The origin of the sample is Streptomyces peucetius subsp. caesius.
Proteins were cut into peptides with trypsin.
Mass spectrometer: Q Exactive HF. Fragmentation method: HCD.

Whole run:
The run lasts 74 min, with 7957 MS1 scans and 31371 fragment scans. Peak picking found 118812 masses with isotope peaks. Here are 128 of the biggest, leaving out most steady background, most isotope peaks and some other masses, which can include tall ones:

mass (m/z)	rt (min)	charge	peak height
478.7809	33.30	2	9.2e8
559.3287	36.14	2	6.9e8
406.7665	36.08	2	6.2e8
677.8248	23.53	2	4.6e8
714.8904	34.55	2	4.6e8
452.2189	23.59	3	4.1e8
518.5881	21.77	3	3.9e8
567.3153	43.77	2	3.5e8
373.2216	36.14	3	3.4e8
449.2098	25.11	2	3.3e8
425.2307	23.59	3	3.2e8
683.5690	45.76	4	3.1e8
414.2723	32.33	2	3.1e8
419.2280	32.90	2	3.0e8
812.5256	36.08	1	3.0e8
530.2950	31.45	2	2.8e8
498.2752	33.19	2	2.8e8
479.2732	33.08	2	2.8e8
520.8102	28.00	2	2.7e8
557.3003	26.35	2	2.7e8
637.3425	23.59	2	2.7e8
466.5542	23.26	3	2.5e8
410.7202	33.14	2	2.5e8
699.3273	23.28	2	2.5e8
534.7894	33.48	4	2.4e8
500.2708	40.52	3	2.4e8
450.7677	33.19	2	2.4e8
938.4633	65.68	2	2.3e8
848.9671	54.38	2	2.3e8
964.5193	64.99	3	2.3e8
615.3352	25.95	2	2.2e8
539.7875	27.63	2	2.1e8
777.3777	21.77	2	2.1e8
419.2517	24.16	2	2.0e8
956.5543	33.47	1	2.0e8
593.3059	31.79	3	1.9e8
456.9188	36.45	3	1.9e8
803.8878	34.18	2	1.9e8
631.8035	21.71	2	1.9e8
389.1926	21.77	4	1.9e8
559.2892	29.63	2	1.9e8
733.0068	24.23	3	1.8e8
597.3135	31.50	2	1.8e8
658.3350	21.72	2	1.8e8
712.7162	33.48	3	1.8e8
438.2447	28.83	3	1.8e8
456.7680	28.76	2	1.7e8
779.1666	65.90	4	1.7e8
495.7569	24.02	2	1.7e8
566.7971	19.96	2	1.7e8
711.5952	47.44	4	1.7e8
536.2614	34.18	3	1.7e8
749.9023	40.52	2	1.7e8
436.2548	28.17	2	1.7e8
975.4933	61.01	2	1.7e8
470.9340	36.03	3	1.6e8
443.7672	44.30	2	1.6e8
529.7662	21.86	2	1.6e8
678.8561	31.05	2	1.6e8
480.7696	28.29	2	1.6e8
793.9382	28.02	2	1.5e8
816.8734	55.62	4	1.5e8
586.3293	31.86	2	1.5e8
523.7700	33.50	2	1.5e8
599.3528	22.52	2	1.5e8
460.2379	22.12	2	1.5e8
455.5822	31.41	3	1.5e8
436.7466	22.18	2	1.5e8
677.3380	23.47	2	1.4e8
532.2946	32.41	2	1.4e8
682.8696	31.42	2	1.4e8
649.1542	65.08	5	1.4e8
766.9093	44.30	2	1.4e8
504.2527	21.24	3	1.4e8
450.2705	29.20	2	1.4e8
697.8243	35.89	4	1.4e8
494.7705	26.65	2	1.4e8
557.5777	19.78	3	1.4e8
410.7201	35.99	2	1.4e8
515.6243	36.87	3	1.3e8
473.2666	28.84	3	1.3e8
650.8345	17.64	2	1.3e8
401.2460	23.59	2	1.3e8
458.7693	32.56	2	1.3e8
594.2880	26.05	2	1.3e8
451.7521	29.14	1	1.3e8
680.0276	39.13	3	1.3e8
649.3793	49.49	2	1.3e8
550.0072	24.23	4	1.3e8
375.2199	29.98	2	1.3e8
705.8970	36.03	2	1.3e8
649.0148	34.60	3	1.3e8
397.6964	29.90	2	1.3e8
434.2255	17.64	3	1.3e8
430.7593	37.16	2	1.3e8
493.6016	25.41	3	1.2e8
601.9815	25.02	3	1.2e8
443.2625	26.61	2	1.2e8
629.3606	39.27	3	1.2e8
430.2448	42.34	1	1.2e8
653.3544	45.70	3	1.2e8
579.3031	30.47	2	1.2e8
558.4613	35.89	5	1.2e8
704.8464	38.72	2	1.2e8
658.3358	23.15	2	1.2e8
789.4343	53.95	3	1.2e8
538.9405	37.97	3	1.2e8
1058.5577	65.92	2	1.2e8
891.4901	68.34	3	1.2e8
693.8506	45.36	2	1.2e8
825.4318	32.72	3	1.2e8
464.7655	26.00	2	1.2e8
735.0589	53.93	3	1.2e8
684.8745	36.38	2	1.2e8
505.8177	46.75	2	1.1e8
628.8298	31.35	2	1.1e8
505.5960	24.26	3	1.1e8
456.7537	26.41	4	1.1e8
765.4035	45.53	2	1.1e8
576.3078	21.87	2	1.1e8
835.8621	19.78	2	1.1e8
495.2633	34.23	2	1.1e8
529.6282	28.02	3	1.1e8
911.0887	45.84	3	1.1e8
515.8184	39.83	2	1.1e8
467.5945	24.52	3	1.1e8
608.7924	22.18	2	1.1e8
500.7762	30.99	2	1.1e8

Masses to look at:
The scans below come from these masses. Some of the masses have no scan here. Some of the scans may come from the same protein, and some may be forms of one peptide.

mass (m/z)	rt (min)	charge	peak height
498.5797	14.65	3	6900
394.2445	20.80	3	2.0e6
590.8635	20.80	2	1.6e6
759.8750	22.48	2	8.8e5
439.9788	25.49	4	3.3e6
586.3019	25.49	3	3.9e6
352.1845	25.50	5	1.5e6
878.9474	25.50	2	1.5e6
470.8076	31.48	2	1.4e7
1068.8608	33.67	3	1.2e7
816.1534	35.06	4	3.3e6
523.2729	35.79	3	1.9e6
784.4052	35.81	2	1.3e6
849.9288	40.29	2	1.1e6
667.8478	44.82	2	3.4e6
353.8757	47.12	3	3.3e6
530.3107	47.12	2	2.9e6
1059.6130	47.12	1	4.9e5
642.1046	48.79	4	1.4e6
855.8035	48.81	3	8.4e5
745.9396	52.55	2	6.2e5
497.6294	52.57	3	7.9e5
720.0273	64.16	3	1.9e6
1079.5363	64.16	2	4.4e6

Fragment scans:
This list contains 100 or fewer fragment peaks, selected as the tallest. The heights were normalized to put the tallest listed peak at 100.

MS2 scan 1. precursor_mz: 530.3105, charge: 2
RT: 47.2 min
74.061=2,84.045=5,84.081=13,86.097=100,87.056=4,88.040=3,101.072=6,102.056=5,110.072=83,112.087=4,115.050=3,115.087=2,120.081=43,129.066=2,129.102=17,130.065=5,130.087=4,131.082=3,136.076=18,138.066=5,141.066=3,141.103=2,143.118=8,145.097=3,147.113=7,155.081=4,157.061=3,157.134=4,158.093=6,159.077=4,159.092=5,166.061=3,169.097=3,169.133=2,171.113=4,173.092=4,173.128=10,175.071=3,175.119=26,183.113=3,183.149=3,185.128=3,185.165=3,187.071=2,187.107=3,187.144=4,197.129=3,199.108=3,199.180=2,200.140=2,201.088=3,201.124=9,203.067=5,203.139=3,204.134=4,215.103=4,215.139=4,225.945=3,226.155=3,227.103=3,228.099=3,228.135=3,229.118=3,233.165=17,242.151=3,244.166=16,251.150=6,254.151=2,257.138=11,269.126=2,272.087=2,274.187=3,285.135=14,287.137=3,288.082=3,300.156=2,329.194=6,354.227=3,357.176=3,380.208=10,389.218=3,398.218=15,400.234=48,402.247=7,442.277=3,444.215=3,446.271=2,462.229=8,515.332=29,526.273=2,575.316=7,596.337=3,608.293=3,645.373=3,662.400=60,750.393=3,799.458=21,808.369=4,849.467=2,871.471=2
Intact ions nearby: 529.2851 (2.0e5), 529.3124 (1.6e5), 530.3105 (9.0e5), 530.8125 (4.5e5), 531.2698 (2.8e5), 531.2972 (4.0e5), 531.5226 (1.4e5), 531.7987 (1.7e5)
Likeliest peptide: FLHFLQVR
Confidence in the match: 99%
Annotation: 175.119 is y1; 274.187 is y2; 402.247 is y3; 515.332 is y4; 662.400 is y5; 799.458 is y6; 400.234 is y6^2; 398.218 is b3; 158.093 is y1-NH3; 645.373 is y5-NH3; 380.208 is b3-H2O; 233.165 is a2; 200.140 is QV-CO internal; 228.135 is QV internal; 242.151 is LQ internal; 251.150 is LH internal; 257.138 is HF-CO internal; 285.135 is HF internal; 389.218 is FLQ internal; 84.045 is Q-NH3 immonium; 86.097 is L/I immonium; 101.072 is Q immonium; 110.072 is H immonium; 112.087 is R-NH3 immonium; 120.081 is F immonium

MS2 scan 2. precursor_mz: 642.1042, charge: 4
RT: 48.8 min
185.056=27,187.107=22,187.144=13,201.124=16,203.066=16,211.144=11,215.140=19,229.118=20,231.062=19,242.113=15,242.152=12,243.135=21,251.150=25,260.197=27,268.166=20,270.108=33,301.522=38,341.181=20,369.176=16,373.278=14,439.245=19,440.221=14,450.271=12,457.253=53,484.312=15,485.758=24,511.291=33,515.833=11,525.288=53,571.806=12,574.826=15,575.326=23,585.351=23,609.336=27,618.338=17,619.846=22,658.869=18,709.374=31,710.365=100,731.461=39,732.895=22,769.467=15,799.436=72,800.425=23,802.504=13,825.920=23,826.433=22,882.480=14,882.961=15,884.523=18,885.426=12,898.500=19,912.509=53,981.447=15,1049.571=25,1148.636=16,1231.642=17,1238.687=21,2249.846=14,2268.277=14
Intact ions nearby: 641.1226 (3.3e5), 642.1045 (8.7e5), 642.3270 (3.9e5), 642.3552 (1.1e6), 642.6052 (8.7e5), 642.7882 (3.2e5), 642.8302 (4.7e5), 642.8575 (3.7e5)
Likeliest peptide: ATLEIRDLHVSVEADNATKEILK
Confidence in the match: 90%
Annotation: 260.197 is y2; 373.278 is y3; 187.144 is y3^2; 731.461 is y6; 802.504 is y7; 1231.642 is y11; 709.374 is y13^2; 799.436 is b7; 912.509 is b8; 1049.571 is b9; 525.288 is b9^2; 1148.636 is b10; 574.826 is b10^2; 618.338 is b11^2; 484.312 is y4-H2O; 1238.687 is y22-H2O^2; 268.166 is b3-H2O; 609.336 is b11-H2O^2; 658.869 is b12-H2O^2

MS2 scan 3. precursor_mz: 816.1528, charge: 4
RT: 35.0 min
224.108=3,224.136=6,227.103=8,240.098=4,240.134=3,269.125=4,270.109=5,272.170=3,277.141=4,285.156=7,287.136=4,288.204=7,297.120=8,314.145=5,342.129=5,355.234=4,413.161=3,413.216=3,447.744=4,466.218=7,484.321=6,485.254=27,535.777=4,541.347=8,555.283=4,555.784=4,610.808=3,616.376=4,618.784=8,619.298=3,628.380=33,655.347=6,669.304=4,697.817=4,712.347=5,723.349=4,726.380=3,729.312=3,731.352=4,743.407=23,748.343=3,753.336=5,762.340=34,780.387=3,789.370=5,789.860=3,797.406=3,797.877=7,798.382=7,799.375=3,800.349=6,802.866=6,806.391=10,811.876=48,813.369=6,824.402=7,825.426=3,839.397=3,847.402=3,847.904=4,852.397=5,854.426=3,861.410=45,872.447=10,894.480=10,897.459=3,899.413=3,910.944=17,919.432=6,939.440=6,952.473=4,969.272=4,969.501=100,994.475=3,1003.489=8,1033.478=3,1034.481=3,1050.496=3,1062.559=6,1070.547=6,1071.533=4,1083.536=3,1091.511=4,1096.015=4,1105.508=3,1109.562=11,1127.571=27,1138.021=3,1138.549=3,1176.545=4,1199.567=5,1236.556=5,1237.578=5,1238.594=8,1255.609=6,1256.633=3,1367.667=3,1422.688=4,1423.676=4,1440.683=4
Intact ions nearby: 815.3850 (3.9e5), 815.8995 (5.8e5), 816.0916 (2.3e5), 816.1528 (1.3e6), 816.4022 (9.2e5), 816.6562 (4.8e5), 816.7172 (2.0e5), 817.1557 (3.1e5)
Likeliest peptide: unassigned

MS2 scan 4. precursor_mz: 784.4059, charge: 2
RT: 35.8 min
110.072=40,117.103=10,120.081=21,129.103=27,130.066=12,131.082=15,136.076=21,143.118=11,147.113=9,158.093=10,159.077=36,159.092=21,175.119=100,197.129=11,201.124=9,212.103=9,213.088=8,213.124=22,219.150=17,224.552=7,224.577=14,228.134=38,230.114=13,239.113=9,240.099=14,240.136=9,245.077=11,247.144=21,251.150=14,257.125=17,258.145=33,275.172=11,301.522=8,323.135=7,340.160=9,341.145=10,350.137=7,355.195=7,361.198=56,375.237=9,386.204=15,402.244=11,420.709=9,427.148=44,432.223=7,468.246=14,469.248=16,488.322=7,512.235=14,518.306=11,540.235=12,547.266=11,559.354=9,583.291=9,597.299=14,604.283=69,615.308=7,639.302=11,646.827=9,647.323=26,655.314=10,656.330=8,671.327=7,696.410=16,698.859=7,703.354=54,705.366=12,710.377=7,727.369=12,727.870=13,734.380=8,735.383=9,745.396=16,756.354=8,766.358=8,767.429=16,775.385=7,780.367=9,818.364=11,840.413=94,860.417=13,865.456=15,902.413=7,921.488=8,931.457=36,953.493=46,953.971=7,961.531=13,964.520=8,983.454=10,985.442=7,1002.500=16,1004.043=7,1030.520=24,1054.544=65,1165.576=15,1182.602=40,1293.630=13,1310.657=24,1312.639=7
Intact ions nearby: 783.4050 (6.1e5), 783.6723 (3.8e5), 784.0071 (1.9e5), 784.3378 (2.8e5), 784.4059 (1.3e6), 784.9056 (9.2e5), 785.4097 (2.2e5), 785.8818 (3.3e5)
Likeliest peptide: SAVQQTIHVGGEWR
Confidence in the match: 99%
Annotation: 175.119 is y1; 361.198 is y2; 547.266 is y4; 604.283 is y5; 703.354 is y6; 840.413 is y7; 420.709 is y7^2; 953.493 is y8; 1054.544 is y9; 1182.602 is y10; 1310.657 is y11; 705.366 is y12^2; 159.077 is b2; 258.145 is b3; 386.204 is b4; 615.308 is b6; 865.456 is b8; 964.520 is b9; 158.093 is y1-NH3; 468.246 is y8-H2O^2; 1165.576 is y10-NH3; 583.291 is y10-NH3^2; 1293.630 is y11-NH3; 646.827 is y11-H2O^2; 647.323 is y11-NH3^2; 240.136 is b3-H2O; 597.299 is b6-H2O; 710.377 is b7-H2O; 131.082 is a2; 212.103 is QT-H2O internal; 228.134 is VQ internal; 230.114 is QT internal; 251.150 is IH internal; 257.125 is QQ internal; 110.072 is H immonium; 159.092 is W immonium

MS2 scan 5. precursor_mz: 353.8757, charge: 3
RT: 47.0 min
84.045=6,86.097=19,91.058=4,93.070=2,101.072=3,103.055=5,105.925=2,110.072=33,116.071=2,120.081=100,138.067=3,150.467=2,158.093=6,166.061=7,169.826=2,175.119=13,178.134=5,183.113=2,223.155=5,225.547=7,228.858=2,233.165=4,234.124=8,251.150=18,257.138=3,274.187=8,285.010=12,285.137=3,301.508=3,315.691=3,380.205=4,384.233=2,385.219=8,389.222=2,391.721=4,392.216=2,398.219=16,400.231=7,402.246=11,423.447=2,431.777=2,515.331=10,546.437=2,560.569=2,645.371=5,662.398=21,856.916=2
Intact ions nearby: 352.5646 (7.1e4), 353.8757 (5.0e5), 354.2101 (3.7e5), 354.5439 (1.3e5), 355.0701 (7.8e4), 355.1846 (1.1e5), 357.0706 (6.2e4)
The same neutral mass as scan 1, in a different charge state and at about the same time. Shared peaks include that scan's b3, y1, y2, y3, y4, y5 and y6^2.
Likeliest peptide: FLHFLQVR
Confidence in the match: 99%
Annotation: 175.119 is y1; 274.187 is y2; 402.246 is y3; 515.331 is y4; 662.398 is y5; 400.231 is y6^2; 398.219 is b3; 158.093 is y1-NH3; 384.233 is y3-H2O; 385.219 is y3-NH3; 645.371 is y5-NH3; 391.721 is y6-NH3^2; 380.205 is b3-H2O; 233.165 is a2; 223.155 is LH-CO internal; 251.150 is LH internal; 257.138 is HF-CO internal; 285.137 is HF internal; 84.045 is Q-NH3 immonium; 86.097 is L/I immonium; 101.072 is Q immonium; 110.072 is H immonium; 120.081 is F immonium

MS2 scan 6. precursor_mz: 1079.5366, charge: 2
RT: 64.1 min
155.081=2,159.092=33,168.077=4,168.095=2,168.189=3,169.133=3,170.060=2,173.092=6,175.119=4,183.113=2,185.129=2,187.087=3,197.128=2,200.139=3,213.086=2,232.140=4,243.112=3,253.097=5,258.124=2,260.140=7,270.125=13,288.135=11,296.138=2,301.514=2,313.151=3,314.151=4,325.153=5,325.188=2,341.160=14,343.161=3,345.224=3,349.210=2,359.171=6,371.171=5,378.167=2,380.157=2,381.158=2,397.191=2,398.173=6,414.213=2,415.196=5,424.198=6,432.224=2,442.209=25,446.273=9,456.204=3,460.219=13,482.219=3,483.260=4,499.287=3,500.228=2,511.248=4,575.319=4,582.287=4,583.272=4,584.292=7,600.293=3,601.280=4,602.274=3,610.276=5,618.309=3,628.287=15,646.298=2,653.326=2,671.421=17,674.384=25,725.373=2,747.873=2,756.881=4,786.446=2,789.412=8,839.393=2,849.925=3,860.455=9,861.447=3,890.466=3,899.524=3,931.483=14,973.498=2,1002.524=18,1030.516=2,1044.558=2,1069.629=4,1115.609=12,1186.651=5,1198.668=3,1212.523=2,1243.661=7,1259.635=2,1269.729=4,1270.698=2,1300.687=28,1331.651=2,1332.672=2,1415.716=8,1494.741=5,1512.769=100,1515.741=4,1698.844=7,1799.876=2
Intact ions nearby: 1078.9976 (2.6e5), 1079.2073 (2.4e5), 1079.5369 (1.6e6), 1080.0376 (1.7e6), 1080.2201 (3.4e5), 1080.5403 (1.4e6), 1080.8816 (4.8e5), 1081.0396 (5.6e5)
Likeliest peptide: ATWTWPDGGALAAADVETLGR
Confidence in the match: 99%
Annotation: 175.119 is y1; 232.140 is y2; 345.224 is y3; 446.273 is y4; 575.319 is y5; 674.384 is y6; 789.412 is y7; 860.455 is y8; 931.483 is y9; 1002.524 is y10; 1115.609 is y11; 1186.651 is y12; 1243.661 is y13; 1300.687 is y14; 1415.716 is y15; 1512.769 is y16; 756.881 is y16^2; 1698.844 is y17; 849.925 is y17^2; 1799.876 is y18; 173.092 is b2; 359.171 is b3; 460.219 is b4; 646.298 is b5; 1494.741 is y16-H2O; 747.873 is y16-H2O^2; 155.081 is b2-H2O; 341.160 is b3-H2O; 442.209 is b4-H2O; 628.287 is b5-H2O; 432.224 is a4; 185.129 is AL internal; 213.086 is PD internal; 260.140 is TW-CO internal; 270.125 is TW-H2O internal; 288.135 is TW internal; 511.248 is PDGGAL internal; 159.092 is W immonium
Likely interfering peptide: NLPVGHGLNAATGEYVDM(+15.99)IAEGIIDPAKVTR, 3+, precursor 1079.89. Ions: 325.188 is b3; 671.421 is y6; 786.446 is y7; 1044.558 is b11

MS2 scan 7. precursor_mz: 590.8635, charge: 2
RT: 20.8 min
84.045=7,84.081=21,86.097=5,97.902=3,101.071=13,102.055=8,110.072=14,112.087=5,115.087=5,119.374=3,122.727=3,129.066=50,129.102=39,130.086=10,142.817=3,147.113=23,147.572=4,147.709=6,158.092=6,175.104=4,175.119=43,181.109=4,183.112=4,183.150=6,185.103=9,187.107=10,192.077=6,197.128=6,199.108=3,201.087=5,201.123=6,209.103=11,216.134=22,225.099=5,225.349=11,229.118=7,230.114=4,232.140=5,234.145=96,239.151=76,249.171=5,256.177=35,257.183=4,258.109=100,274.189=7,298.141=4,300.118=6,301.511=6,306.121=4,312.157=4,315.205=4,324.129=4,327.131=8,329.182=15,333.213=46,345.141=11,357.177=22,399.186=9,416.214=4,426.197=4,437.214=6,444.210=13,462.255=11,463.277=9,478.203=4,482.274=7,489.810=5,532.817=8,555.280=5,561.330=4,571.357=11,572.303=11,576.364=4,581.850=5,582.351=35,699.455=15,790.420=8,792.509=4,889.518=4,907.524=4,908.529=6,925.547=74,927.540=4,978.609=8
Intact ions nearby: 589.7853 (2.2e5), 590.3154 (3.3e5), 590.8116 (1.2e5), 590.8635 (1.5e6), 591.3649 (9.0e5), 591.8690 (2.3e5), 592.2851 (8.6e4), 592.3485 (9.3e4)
Likeliest peptide: VRPEKPLSVR
Confidence in the match: 99%
Annotation: 175.119 is y1; 274.189 is y2; 571.357 is y5; 699.455 is y6; 925.547 is y8; 463.277 is y8^2; 256.177 is b2; 482.274 is b4; 158.092 is y1-NH3; 908.529 is y8-NH3; 532.817 is y9-NH3^2; 239.151 is b2-NH3; 889.518 is b8-H2O; 581.850 is parent-H2O^2; 582.351 is parent-NH3^2; 84.045 is E-H2O immonium; 84.081 is K-NH3 immonium; 86.097 is L/I immonium; 102.055 is E immonium; 112.087 is R-NH3 immonium

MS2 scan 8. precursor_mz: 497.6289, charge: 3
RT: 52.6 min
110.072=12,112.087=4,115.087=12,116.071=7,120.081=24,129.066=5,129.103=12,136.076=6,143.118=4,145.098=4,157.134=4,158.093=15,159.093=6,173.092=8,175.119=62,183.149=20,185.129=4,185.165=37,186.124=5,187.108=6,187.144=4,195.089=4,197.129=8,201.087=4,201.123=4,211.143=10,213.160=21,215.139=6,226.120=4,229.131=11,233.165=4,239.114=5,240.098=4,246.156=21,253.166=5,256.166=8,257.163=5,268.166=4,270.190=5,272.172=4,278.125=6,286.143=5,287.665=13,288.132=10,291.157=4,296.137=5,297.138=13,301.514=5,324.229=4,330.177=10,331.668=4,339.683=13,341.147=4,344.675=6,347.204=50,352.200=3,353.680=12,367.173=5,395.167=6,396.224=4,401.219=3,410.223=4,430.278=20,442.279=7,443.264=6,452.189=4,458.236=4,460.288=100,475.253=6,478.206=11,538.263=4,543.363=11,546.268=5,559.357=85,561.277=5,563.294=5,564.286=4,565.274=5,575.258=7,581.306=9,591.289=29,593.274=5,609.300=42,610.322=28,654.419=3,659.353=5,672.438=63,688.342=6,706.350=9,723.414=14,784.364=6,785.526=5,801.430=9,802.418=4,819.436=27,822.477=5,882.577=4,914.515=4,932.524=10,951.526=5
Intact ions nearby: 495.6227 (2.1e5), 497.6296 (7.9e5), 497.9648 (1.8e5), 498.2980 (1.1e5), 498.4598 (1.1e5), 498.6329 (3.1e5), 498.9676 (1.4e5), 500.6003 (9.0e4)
Likeliest peptide: AEGHTIPILVLTAR
Confidence in the match: 99%
Annotation: 175.119 is y1; 246.156 is y2; 347.204 is y3; 460.288 is y4; 559.357 is y5; 672.438 is y6; 785.526 is y7; 882.577 is y8; 201.087 is b2; 395.167 is b4; 609.300 is b6; 706.350 is b7; 353.680 is b7^2; 819.436 is b8; 410.223 is b8^2; 932.524 is b9; 158.093 is y1-NH3; 229.131 is y2-NH3; 330.177 is y3-NH3; 442.279 is y4-H2O; 443.264 is y4-NH3; 240.098 is b3-H2O; 478.206 is b5-H2O; 591.289 is b6-H2O; 688.342 is b7-H2O; 344.675 is b7-H2O^2; 801.430 is b8-H2O; 401.219 is b8-H2O^2; 914.515 is b9-H2O; 173.092 is a2; 367.173 is a4; 581.306 is a6; 183.149 is IP-CO internal; 185.165 is LV-CO internal; 187.144 is TI-CO internal; 195.089 is GH internal; 197.129 is TI-H2O internal; 211.143 is IP internal; 213.160 is LV internal; 215.139 is TI internal; 239.114 is HT internal; 278.125 is GHT-H2O internal; 296.137 is GHT internal; 324.229 is IPI internal; 352.200 is HTI internal; 110.072 is H immonium; 112.087 is R-NH3 immonium

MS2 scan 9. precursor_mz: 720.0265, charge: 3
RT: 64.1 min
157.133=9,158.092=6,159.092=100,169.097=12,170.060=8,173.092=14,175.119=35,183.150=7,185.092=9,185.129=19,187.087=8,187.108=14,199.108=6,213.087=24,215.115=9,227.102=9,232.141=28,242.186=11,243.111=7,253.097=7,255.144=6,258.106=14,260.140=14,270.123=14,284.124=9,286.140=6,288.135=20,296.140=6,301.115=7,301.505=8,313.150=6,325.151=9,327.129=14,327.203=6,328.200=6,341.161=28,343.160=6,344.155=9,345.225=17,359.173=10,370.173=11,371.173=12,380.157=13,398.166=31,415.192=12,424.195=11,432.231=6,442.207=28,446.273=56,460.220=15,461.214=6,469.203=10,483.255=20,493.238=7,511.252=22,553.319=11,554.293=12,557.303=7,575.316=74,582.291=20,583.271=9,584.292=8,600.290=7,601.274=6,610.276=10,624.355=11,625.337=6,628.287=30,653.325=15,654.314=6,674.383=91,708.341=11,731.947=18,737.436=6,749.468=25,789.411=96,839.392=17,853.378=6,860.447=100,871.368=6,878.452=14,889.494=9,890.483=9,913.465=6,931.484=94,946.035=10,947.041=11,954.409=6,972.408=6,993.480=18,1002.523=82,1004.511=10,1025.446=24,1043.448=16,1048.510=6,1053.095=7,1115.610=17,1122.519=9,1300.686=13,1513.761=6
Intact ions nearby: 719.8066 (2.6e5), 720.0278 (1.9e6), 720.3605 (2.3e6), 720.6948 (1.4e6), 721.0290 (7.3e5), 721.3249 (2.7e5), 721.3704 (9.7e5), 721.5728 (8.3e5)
The same neutral mass as scan 6, at another charge and at about the same time. Shared peaks include scan 6's y5, y6, y7, y8, y9, y10, y11 and y14.
Likeliest peptide: ATWTWPDGGALAAADVETLGR
Confidence in the match: 99%
Annotation: 175.119 is y1; 232.141 is y2; 345.225 is y3; 446.273 is y4; 575.316 is y5; 674.383 is y6; 789.411 is y7; 860.447 is y8; 931.484 is y9; 1002.523 is y10; 1115.610 is y11; 1300.686 is y14; 173.092 is b2; 359.173 is b3; 460.220 is b4; 158.092 is y1-NH3; 215.115 is y2-NH3; 328.200 is y3-NH3; 557.303 is y5-H2O; 341.161 is b3-H2O; 442.207 is b4-H2O; 628.287 is b5-H2O; 954.409 is b9-H2O; 1025.446 is b10-H2O; 157.133 is AL-CO internal; 185.092 is PD-CO internal; 185.129 is AL internal; 213.087 is PD internal; 260.140 is TW-CO internal; 270.123 is TW-H2O internal; 286.140 is ADV internal; 288.135 is TW internal; 301.115 is DGGA internal; 327.129 is PDGG internal; 327.203 is ALAA internal; 398.166 is PDGGA internal; 511.252 is PDGGAL internal; 159.092 is W immonium

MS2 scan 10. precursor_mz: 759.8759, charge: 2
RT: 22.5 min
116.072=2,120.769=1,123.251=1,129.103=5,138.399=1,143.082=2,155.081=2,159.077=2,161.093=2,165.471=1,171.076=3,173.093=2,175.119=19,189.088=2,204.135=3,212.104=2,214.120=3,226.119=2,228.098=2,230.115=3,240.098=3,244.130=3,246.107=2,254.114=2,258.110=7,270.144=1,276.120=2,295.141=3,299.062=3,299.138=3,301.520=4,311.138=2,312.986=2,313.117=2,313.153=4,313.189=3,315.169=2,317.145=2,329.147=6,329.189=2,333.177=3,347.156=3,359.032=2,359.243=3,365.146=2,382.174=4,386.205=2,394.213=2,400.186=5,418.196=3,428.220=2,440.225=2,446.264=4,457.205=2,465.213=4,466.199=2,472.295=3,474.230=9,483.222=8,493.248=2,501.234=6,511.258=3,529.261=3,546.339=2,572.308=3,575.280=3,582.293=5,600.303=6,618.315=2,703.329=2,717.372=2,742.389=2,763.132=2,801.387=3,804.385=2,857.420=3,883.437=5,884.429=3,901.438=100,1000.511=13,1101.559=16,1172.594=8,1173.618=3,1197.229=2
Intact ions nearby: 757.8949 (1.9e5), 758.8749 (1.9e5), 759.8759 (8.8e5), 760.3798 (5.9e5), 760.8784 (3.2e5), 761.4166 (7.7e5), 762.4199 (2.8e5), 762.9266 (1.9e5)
Likeliest peptide: TSSAATVPTQTPSDR
Confidence in the match: 99%
Annotation: 175.119 is y1; 474.230 is y4; 575.280 is y5; 703.329 is y6; 804.385 is y7; 901.438 is y8; 1000.511 is y9; 1101.559 is y10; 1172.594 is y11; 189.088 is b2; 276.120 is b3; 347.156 is b4; 418.196 is b5; 618.315 is b7; 457.205 is y4-NH3; 883.437 is y8-H2O; 171.076 is b2-H2O; 258.110 is b3-H2O; 329.147 is b4-H2O; 400.186 is b5-H2O; 501.234 is b6-H2O; 600.303 is b7-H2O; 161.093 is a2; 143.082 is AA internal; 155.081 is AT-H2O internal; 159.077 is SA internal; 173.093 is AT internal; 212.104 is TQ-H2O internal; 226.119 is AAT-H2O internal; 228.098 is SSA-H2O internal; 230.115 is TQ internal; 244.130 is AAT internal; 246.107 is SSA internal; 317.145 is SSAA internal

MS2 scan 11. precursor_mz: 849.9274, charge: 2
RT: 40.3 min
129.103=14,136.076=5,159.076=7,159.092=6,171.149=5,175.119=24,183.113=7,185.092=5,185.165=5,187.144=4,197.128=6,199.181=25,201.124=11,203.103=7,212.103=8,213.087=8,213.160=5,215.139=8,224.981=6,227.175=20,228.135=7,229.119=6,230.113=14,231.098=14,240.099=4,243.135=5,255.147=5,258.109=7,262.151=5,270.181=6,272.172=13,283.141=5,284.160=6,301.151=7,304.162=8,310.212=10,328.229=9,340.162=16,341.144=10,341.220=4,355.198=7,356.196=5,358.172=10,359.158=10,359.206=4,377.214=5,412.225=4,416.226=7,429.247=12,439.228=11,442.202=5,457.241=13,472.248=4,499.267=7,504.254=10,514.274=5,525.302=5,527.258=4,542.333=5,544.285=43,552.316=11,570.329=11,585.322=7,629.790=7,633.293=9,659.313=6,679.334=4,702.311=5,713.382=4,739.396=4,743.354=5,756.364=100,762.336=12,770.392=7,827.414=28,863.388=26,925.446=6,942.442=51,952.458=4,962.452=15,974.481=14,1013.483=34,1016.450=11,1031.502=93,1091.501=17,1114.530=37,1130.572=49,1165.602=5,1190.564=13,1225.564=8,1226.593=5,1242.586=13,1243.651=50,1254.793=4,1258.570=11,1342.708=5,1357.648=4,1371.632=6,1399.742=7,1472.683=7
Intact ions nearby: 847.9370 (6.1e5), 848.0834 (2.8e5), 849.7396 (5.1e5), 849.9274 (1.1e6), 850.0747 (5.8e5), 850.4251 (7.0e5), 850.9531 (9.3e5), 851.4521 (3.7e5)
Likeliest peptide: LLTEQTAWPDQGSPR
Confidence in the match: 99%
Annotation: 175.119 is y1; 272.172 is y2; 359.206 is y3; 416.226 is y4; 544.285 is y5; 659.313 is y6; 756.364 is y7; 942.442 is y8; 1013.483 is y9; 1114.530 is y10; 1242.586 is y11; 1371.632 is y12; 1472.683 is y13; 227.175 is b2; 585.322 is b5; 255.147 is y2-NH3; 527.258 is y5-NH3; 1225.564 is y11-NH3; 310.212 is b3-H2O; 739.396 is b7-H2O; 199.181 is a2; 341.144 is PDQ internal; 359.158 is TEQ internal; 159.092 is W immonium
Likely interfering peptide: TGAAGVLVGFGGGAAHTTR, 2+, precursor 850.46. Ions: 159.076 is b2; 230.113 is b3; 301.151 is b4; 358.172 is b5; 377.214 is y3; 457.241 is b6; 514.274 is y4; 570.329 is b7; 770.392 is y8; 827.414 is y9; 974.481 is y10; 1031.502 is y11; 1130.572 is y12; 1243.651 is y13; 1399.742 is y15

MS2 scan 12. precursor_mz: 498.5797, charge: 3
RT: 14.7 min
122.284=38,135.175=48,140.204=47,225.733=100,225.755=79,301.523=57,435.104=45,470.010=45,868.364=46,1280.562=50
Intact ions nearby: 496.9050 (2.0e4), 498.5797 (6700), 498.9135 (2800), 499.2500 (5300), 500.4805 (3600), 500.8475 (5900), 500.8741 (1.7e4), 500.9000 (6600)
Likeliest peptide: GAGRQRSADSFGER
Confidence in the match: 25%
Annotation: 868.364 is y8

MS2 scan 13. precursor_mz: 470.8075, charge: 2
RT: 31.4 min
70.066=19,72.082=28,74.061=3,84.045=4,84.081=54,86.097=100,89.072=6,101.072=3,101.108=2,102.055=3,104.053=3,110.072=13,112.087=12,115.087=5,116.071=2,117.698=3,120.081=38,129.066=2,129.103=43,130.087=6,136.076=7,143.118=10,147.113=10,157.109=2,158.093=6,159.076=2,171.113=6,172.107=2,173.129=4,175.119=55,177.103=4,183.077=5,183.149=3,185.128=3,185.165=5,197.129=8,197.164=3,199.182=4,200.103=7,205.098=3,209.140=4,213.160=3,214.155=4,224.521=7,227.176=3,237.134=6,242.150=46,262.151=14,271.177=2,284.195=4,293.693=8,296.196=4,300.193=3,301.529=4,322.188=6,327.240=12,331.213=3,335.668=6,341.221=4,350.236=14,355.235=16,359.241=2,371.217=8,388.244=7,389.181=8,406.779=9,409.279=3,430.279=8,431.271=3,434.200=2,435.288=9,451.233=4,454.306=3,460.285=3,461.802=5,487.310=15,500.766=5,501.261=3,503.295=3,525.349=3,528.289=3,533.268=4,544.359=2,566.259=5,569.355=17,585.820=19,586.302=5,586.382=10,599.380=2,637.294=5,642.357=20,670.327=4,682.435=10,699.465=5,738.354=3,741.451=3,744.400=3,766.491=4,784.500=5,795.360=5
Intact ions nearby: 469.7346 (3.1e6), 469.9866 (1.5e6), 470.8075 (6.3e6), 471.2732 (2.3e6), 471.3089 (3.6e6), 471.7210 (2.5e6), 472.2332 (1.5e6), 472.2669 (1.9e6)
Likeliest peptide: VALARALAR
Confidence in the match: 55%
Annotation: 175.119 is y1; 359.241 is y3; 430.279 is y4; 586.382 is y5; 293.693 is y5^2; 171.113 is b2; 284.195 is b3; 355.235 is b4; 766.491 is b8; 157.109 is y1-H2O; 158.093 is y1-NH3; 569.355 is y5-NH3; 143.118 is a2; 327.240 is a4; 461.802 is parent-H2O^2; 72.082 is V immonium; 86.097 is L/I immonium; 112.087 is R-NH3 immonium

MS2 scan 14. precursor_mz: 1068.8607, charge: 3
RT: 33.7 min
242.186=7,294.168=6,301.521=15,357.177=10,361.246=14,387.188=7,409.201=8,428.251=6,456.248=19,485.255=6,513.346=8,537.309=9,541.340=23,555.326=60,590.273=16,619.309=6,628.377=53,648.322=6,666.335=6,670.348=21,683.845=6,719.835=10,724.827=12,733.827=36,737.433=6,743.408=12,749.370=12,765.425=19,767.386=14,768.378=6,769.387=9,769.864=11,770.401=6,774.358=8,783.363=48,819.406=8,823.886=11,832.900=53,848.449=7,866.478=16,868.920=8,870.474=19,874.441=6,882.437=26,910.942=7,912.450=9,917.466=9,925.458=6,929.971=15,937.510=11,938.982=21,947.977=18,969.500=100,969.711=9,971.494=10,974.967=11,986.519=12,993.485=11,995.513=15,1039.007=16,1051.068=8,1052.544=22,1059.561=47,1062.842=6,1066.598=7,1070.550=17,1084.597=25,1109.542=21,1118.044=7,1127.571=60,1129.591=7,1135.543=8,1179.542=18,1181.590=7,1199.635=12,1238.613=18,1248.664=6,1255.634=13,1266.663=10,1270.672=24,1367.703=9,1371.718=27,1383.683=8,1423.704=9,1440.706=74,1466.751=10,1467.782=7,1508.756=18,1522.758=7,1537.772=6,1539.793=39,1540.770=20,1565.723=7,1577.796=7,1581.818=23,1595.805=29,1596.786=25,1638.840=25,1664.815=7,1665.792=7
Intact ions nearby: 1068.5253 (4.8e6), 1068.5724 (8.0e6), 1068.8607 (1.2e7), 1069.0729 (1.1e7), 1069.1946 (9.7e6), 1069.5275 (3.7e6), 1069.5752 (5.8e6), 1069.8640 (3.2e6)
Likeliest peptide: HRDKETPEADTGEVVVGQQGTPEDSGPVLR at M+1
Confidence in the match: 99%
Annotation: 541.340 is y5; 628.377 is y6; 743.408 is y7; 969.500 is y9; 485.255 is y9^2; 1070.550 is y10; 1127.571 is y11; 1255.634 is y12; 1383.683 is y13; 1440.706 is y14; 1539.793 is y15; 770.401 is y15^2; 1638.840 is y16; 294.168 is b2; 409.201 is b3; 666.335 is b5; 767.386 is b6; 993.485 is b8; 1179.542 is b10; 590.273 is b10^2; 733.827 is b13^2; 1565.723 is b14; 783.363 is b14^2; 1664.815 is b15; 832.900 is b15^2; 882.437 is b16^2; 910.942 is b17^2; 974.967 is b18^2; 1039.007 is b19^2; 1118.044 is b21^2; 1052.544 is y10-H2O; 1109.542 is y11-H2O; 1238.613 is y12-NH3; 619.309 is y12-H2O^2; 683.845 is y13-NH3^2; 1423.704 is y14-NH3; 1522.758 is y15-NH3; 925.458 is y18-NH3^2; 648.322 is b5-H2O; 749.370 is b6-H2O; 724.827 is b13-H2O^2; 774.358 is b14-H2O^2; 823.886 is b15-H2O^2; 1062.842 is parent-NH3^3; 387.188 is TGEV internal; 456.248 is KETP internal

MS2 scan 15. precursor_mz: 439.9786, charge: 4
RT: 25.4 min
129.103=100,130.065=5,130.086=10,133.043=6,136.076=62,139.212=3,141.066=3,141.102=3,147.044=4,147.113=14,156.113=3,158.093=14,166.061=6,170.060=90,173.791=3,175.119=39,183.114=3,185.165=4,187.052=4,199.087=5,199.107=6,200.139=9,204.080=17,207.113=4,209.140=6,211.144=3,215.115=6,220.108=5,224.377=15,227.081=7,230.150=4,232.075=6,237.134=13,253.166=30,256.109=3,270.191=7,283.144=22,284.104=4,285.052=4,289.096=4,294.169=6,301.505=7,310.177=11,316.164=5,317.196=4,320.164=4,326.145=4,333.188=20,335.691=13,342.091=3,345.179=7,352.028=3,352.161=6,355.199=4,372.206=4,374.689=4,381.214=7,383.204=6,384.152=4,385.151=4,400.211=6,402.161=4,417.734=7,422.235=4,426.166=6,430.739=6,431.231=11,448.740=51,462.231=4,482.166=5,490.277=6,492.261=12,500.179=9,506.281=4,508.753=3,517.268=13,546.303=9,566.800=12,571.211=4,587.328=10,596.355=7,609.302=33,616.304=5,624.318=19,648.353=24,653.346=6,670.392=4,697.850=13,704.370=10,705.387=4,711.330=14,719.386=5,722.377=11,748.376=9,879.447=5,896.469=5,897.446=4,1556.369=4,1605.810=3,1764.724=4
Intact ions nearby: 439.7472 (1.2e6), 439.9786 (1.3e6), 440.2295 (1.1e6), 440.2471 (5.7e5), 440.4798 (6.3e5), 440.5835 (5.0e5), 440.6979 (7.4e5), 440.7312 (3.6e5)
Likeliest peptide: AKYFDVHPENPQRR
Confidence in the match: 99%
Annotation: 175.119 is y1; 335.691 is y5^2; 400.211 is y6^2; 896.469 is y7; 448.740 is y7^2; 517.268 is y8^2; 345.179 is y8^3; 566.800 is y9^2; 624.318 is y10^2; 697.850 is y11^2; 200.139 is b2; 320.164 is b8^3; 158.093 is y1-NH3; 653.346 is y5-NH3; 879.447 is y7-NH3; 508.753 is y8-NH3^2; 183.114 is b2-NH3; 492.261 is b4-H2O; 352.161 is DVH internal; 426.166 is YFD internal; 136.076 is Y immonium

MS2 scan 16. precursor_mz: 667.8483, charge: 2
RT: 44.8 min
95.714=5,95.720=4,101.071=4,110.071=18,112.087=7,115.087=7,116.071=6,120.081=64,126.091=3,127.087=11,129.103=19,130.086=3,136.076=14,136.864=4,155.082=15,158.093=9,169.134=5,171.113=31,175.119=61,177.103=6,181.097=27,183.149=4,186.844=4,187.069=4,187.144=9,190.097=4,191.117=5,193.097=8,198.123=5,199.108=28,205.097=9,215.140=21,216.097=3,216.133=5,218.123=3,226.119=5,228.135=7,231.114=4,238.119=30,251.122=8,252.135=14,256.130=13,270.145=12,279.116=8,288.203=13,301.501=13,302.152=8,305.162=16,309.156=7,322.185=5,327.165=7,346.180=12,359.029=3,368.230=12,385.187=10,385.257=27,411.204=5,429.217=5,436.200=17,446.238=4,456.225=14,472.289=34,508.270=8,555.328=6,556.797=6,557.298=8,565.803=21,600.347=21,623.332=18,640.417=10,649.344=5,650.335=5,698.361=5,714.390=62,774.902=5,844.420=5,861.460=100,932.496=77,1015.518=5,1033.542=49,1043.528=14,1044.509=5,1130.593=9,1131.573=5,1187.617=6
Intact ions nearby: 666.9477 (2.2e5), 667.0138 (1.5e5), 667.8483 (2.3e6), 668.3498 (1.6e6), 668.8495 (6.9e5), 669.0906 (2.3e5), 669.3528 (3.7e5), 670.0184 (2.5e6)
Likeliest peptide: FGPTAFNQSPLR
Confidence in the match: 99%
Annotation: 175.119 is y1; 288.203 is y2; 385.257 is y3; 472.289 is y4; 600.347 is y5; 714.390 is y6; 861.460 is y7; 932.496 is y8; 1033.542 is y9; 1130.593 is y10; 565.803 is y10^2; 1187.617 is y11; 205.097 is b2; 302.152 is b3; 158.093 is y1-NH3; 368.230 is y3-NH3; 508.270 is y9-H2O^2; 556.797 is y10-H2O^2; 385.187 is b4-H2O; 456.225 is b5-H2O; 177.103 is a2; 127.087 is GP-CO internal; 155.082 is GP internal; 171.113 is PT-CO internal; 181.097 is PT-H2O internal; 199.108 is PT internal; 216.097 is QS internal; 238.119 is GPT-H2O internal; 252.135 is PTA-H2O internal; 256.130 is GPT internal; 270.145 is PTA internal; 327.165 is GPTA internal; 101.071 is Q immonium; 112.087 is R-NH3 immonium; 120.081 is F immonium; 557.298 is y10-H2O^2+i

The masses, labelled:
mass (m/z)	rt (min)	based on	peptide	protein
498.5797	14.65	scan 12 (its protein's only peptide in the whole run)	GAGRQRSADSFGER (only a guess)	Integral membrane protein (A0ABY6I6P6), if the peptide is right (rests on one peptide)
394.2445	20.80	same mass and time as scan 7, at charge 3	VRPEKPLSVR	-
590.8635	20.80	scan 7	VRPEKPLSVR	-
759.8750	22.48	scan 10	TSSAATVPTQTPSDR	-
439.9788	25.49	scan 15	AKYFDVHPENPQRR	L-threonylcarbamoyladenylate synthase (A0ABY6I083)
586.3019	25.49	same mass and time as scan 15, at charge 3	AKYFDVHPENPQRR	L-threonylcarbamoyladenylate synthase (A0ABY6I083)
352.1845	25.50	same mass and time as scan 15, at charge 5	AKYFDVHPENPQRR	L-threonylcarbamoyladenylate synthase (A0ABY6I083)
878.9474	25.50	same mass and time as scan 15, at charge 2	AKYFDVHPENPQRR	L-threonylcarbamoyladenylate synthase (A0ABY6I083)
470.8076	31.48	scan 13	VALARALAR (uncertain)	-
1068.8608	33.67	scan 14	HRDKETPEADTGEVVVGQQGTPEDSGPVLR at M+1	-
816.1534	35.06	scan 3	unassigned	-
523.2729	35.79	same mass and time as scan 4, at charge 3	SAVQQTIHVGGEWR	-
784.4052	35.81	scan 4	SAVQQTIHVGGEWR	-
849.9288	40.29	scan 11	LLTEQTAWPDQGSPR	-
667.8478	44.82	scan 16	FGPTAFNQSPLR	-
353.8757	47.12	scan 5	FLHFLQVR	-
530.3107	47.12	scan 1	FLHFLQVR	-
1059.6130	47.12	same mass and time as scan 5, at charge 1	FLHFLQVR	-
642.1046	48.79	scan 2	ATLEIRDLHVSVEADNATKEILK	-
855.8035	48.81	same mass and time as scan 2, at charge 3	ATLEIRDLHVSVEADNATKEILK	-
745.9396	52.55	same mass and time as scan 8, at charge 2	AEGHTIPILVLTAR	-
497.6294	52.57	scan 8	AEGHTIPILVLTAR	-
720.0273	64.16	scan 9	ATWTWPDGGALAAADVETLGR	-
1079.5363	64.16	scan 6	ATWTWPDGGALAAADVETLGR	-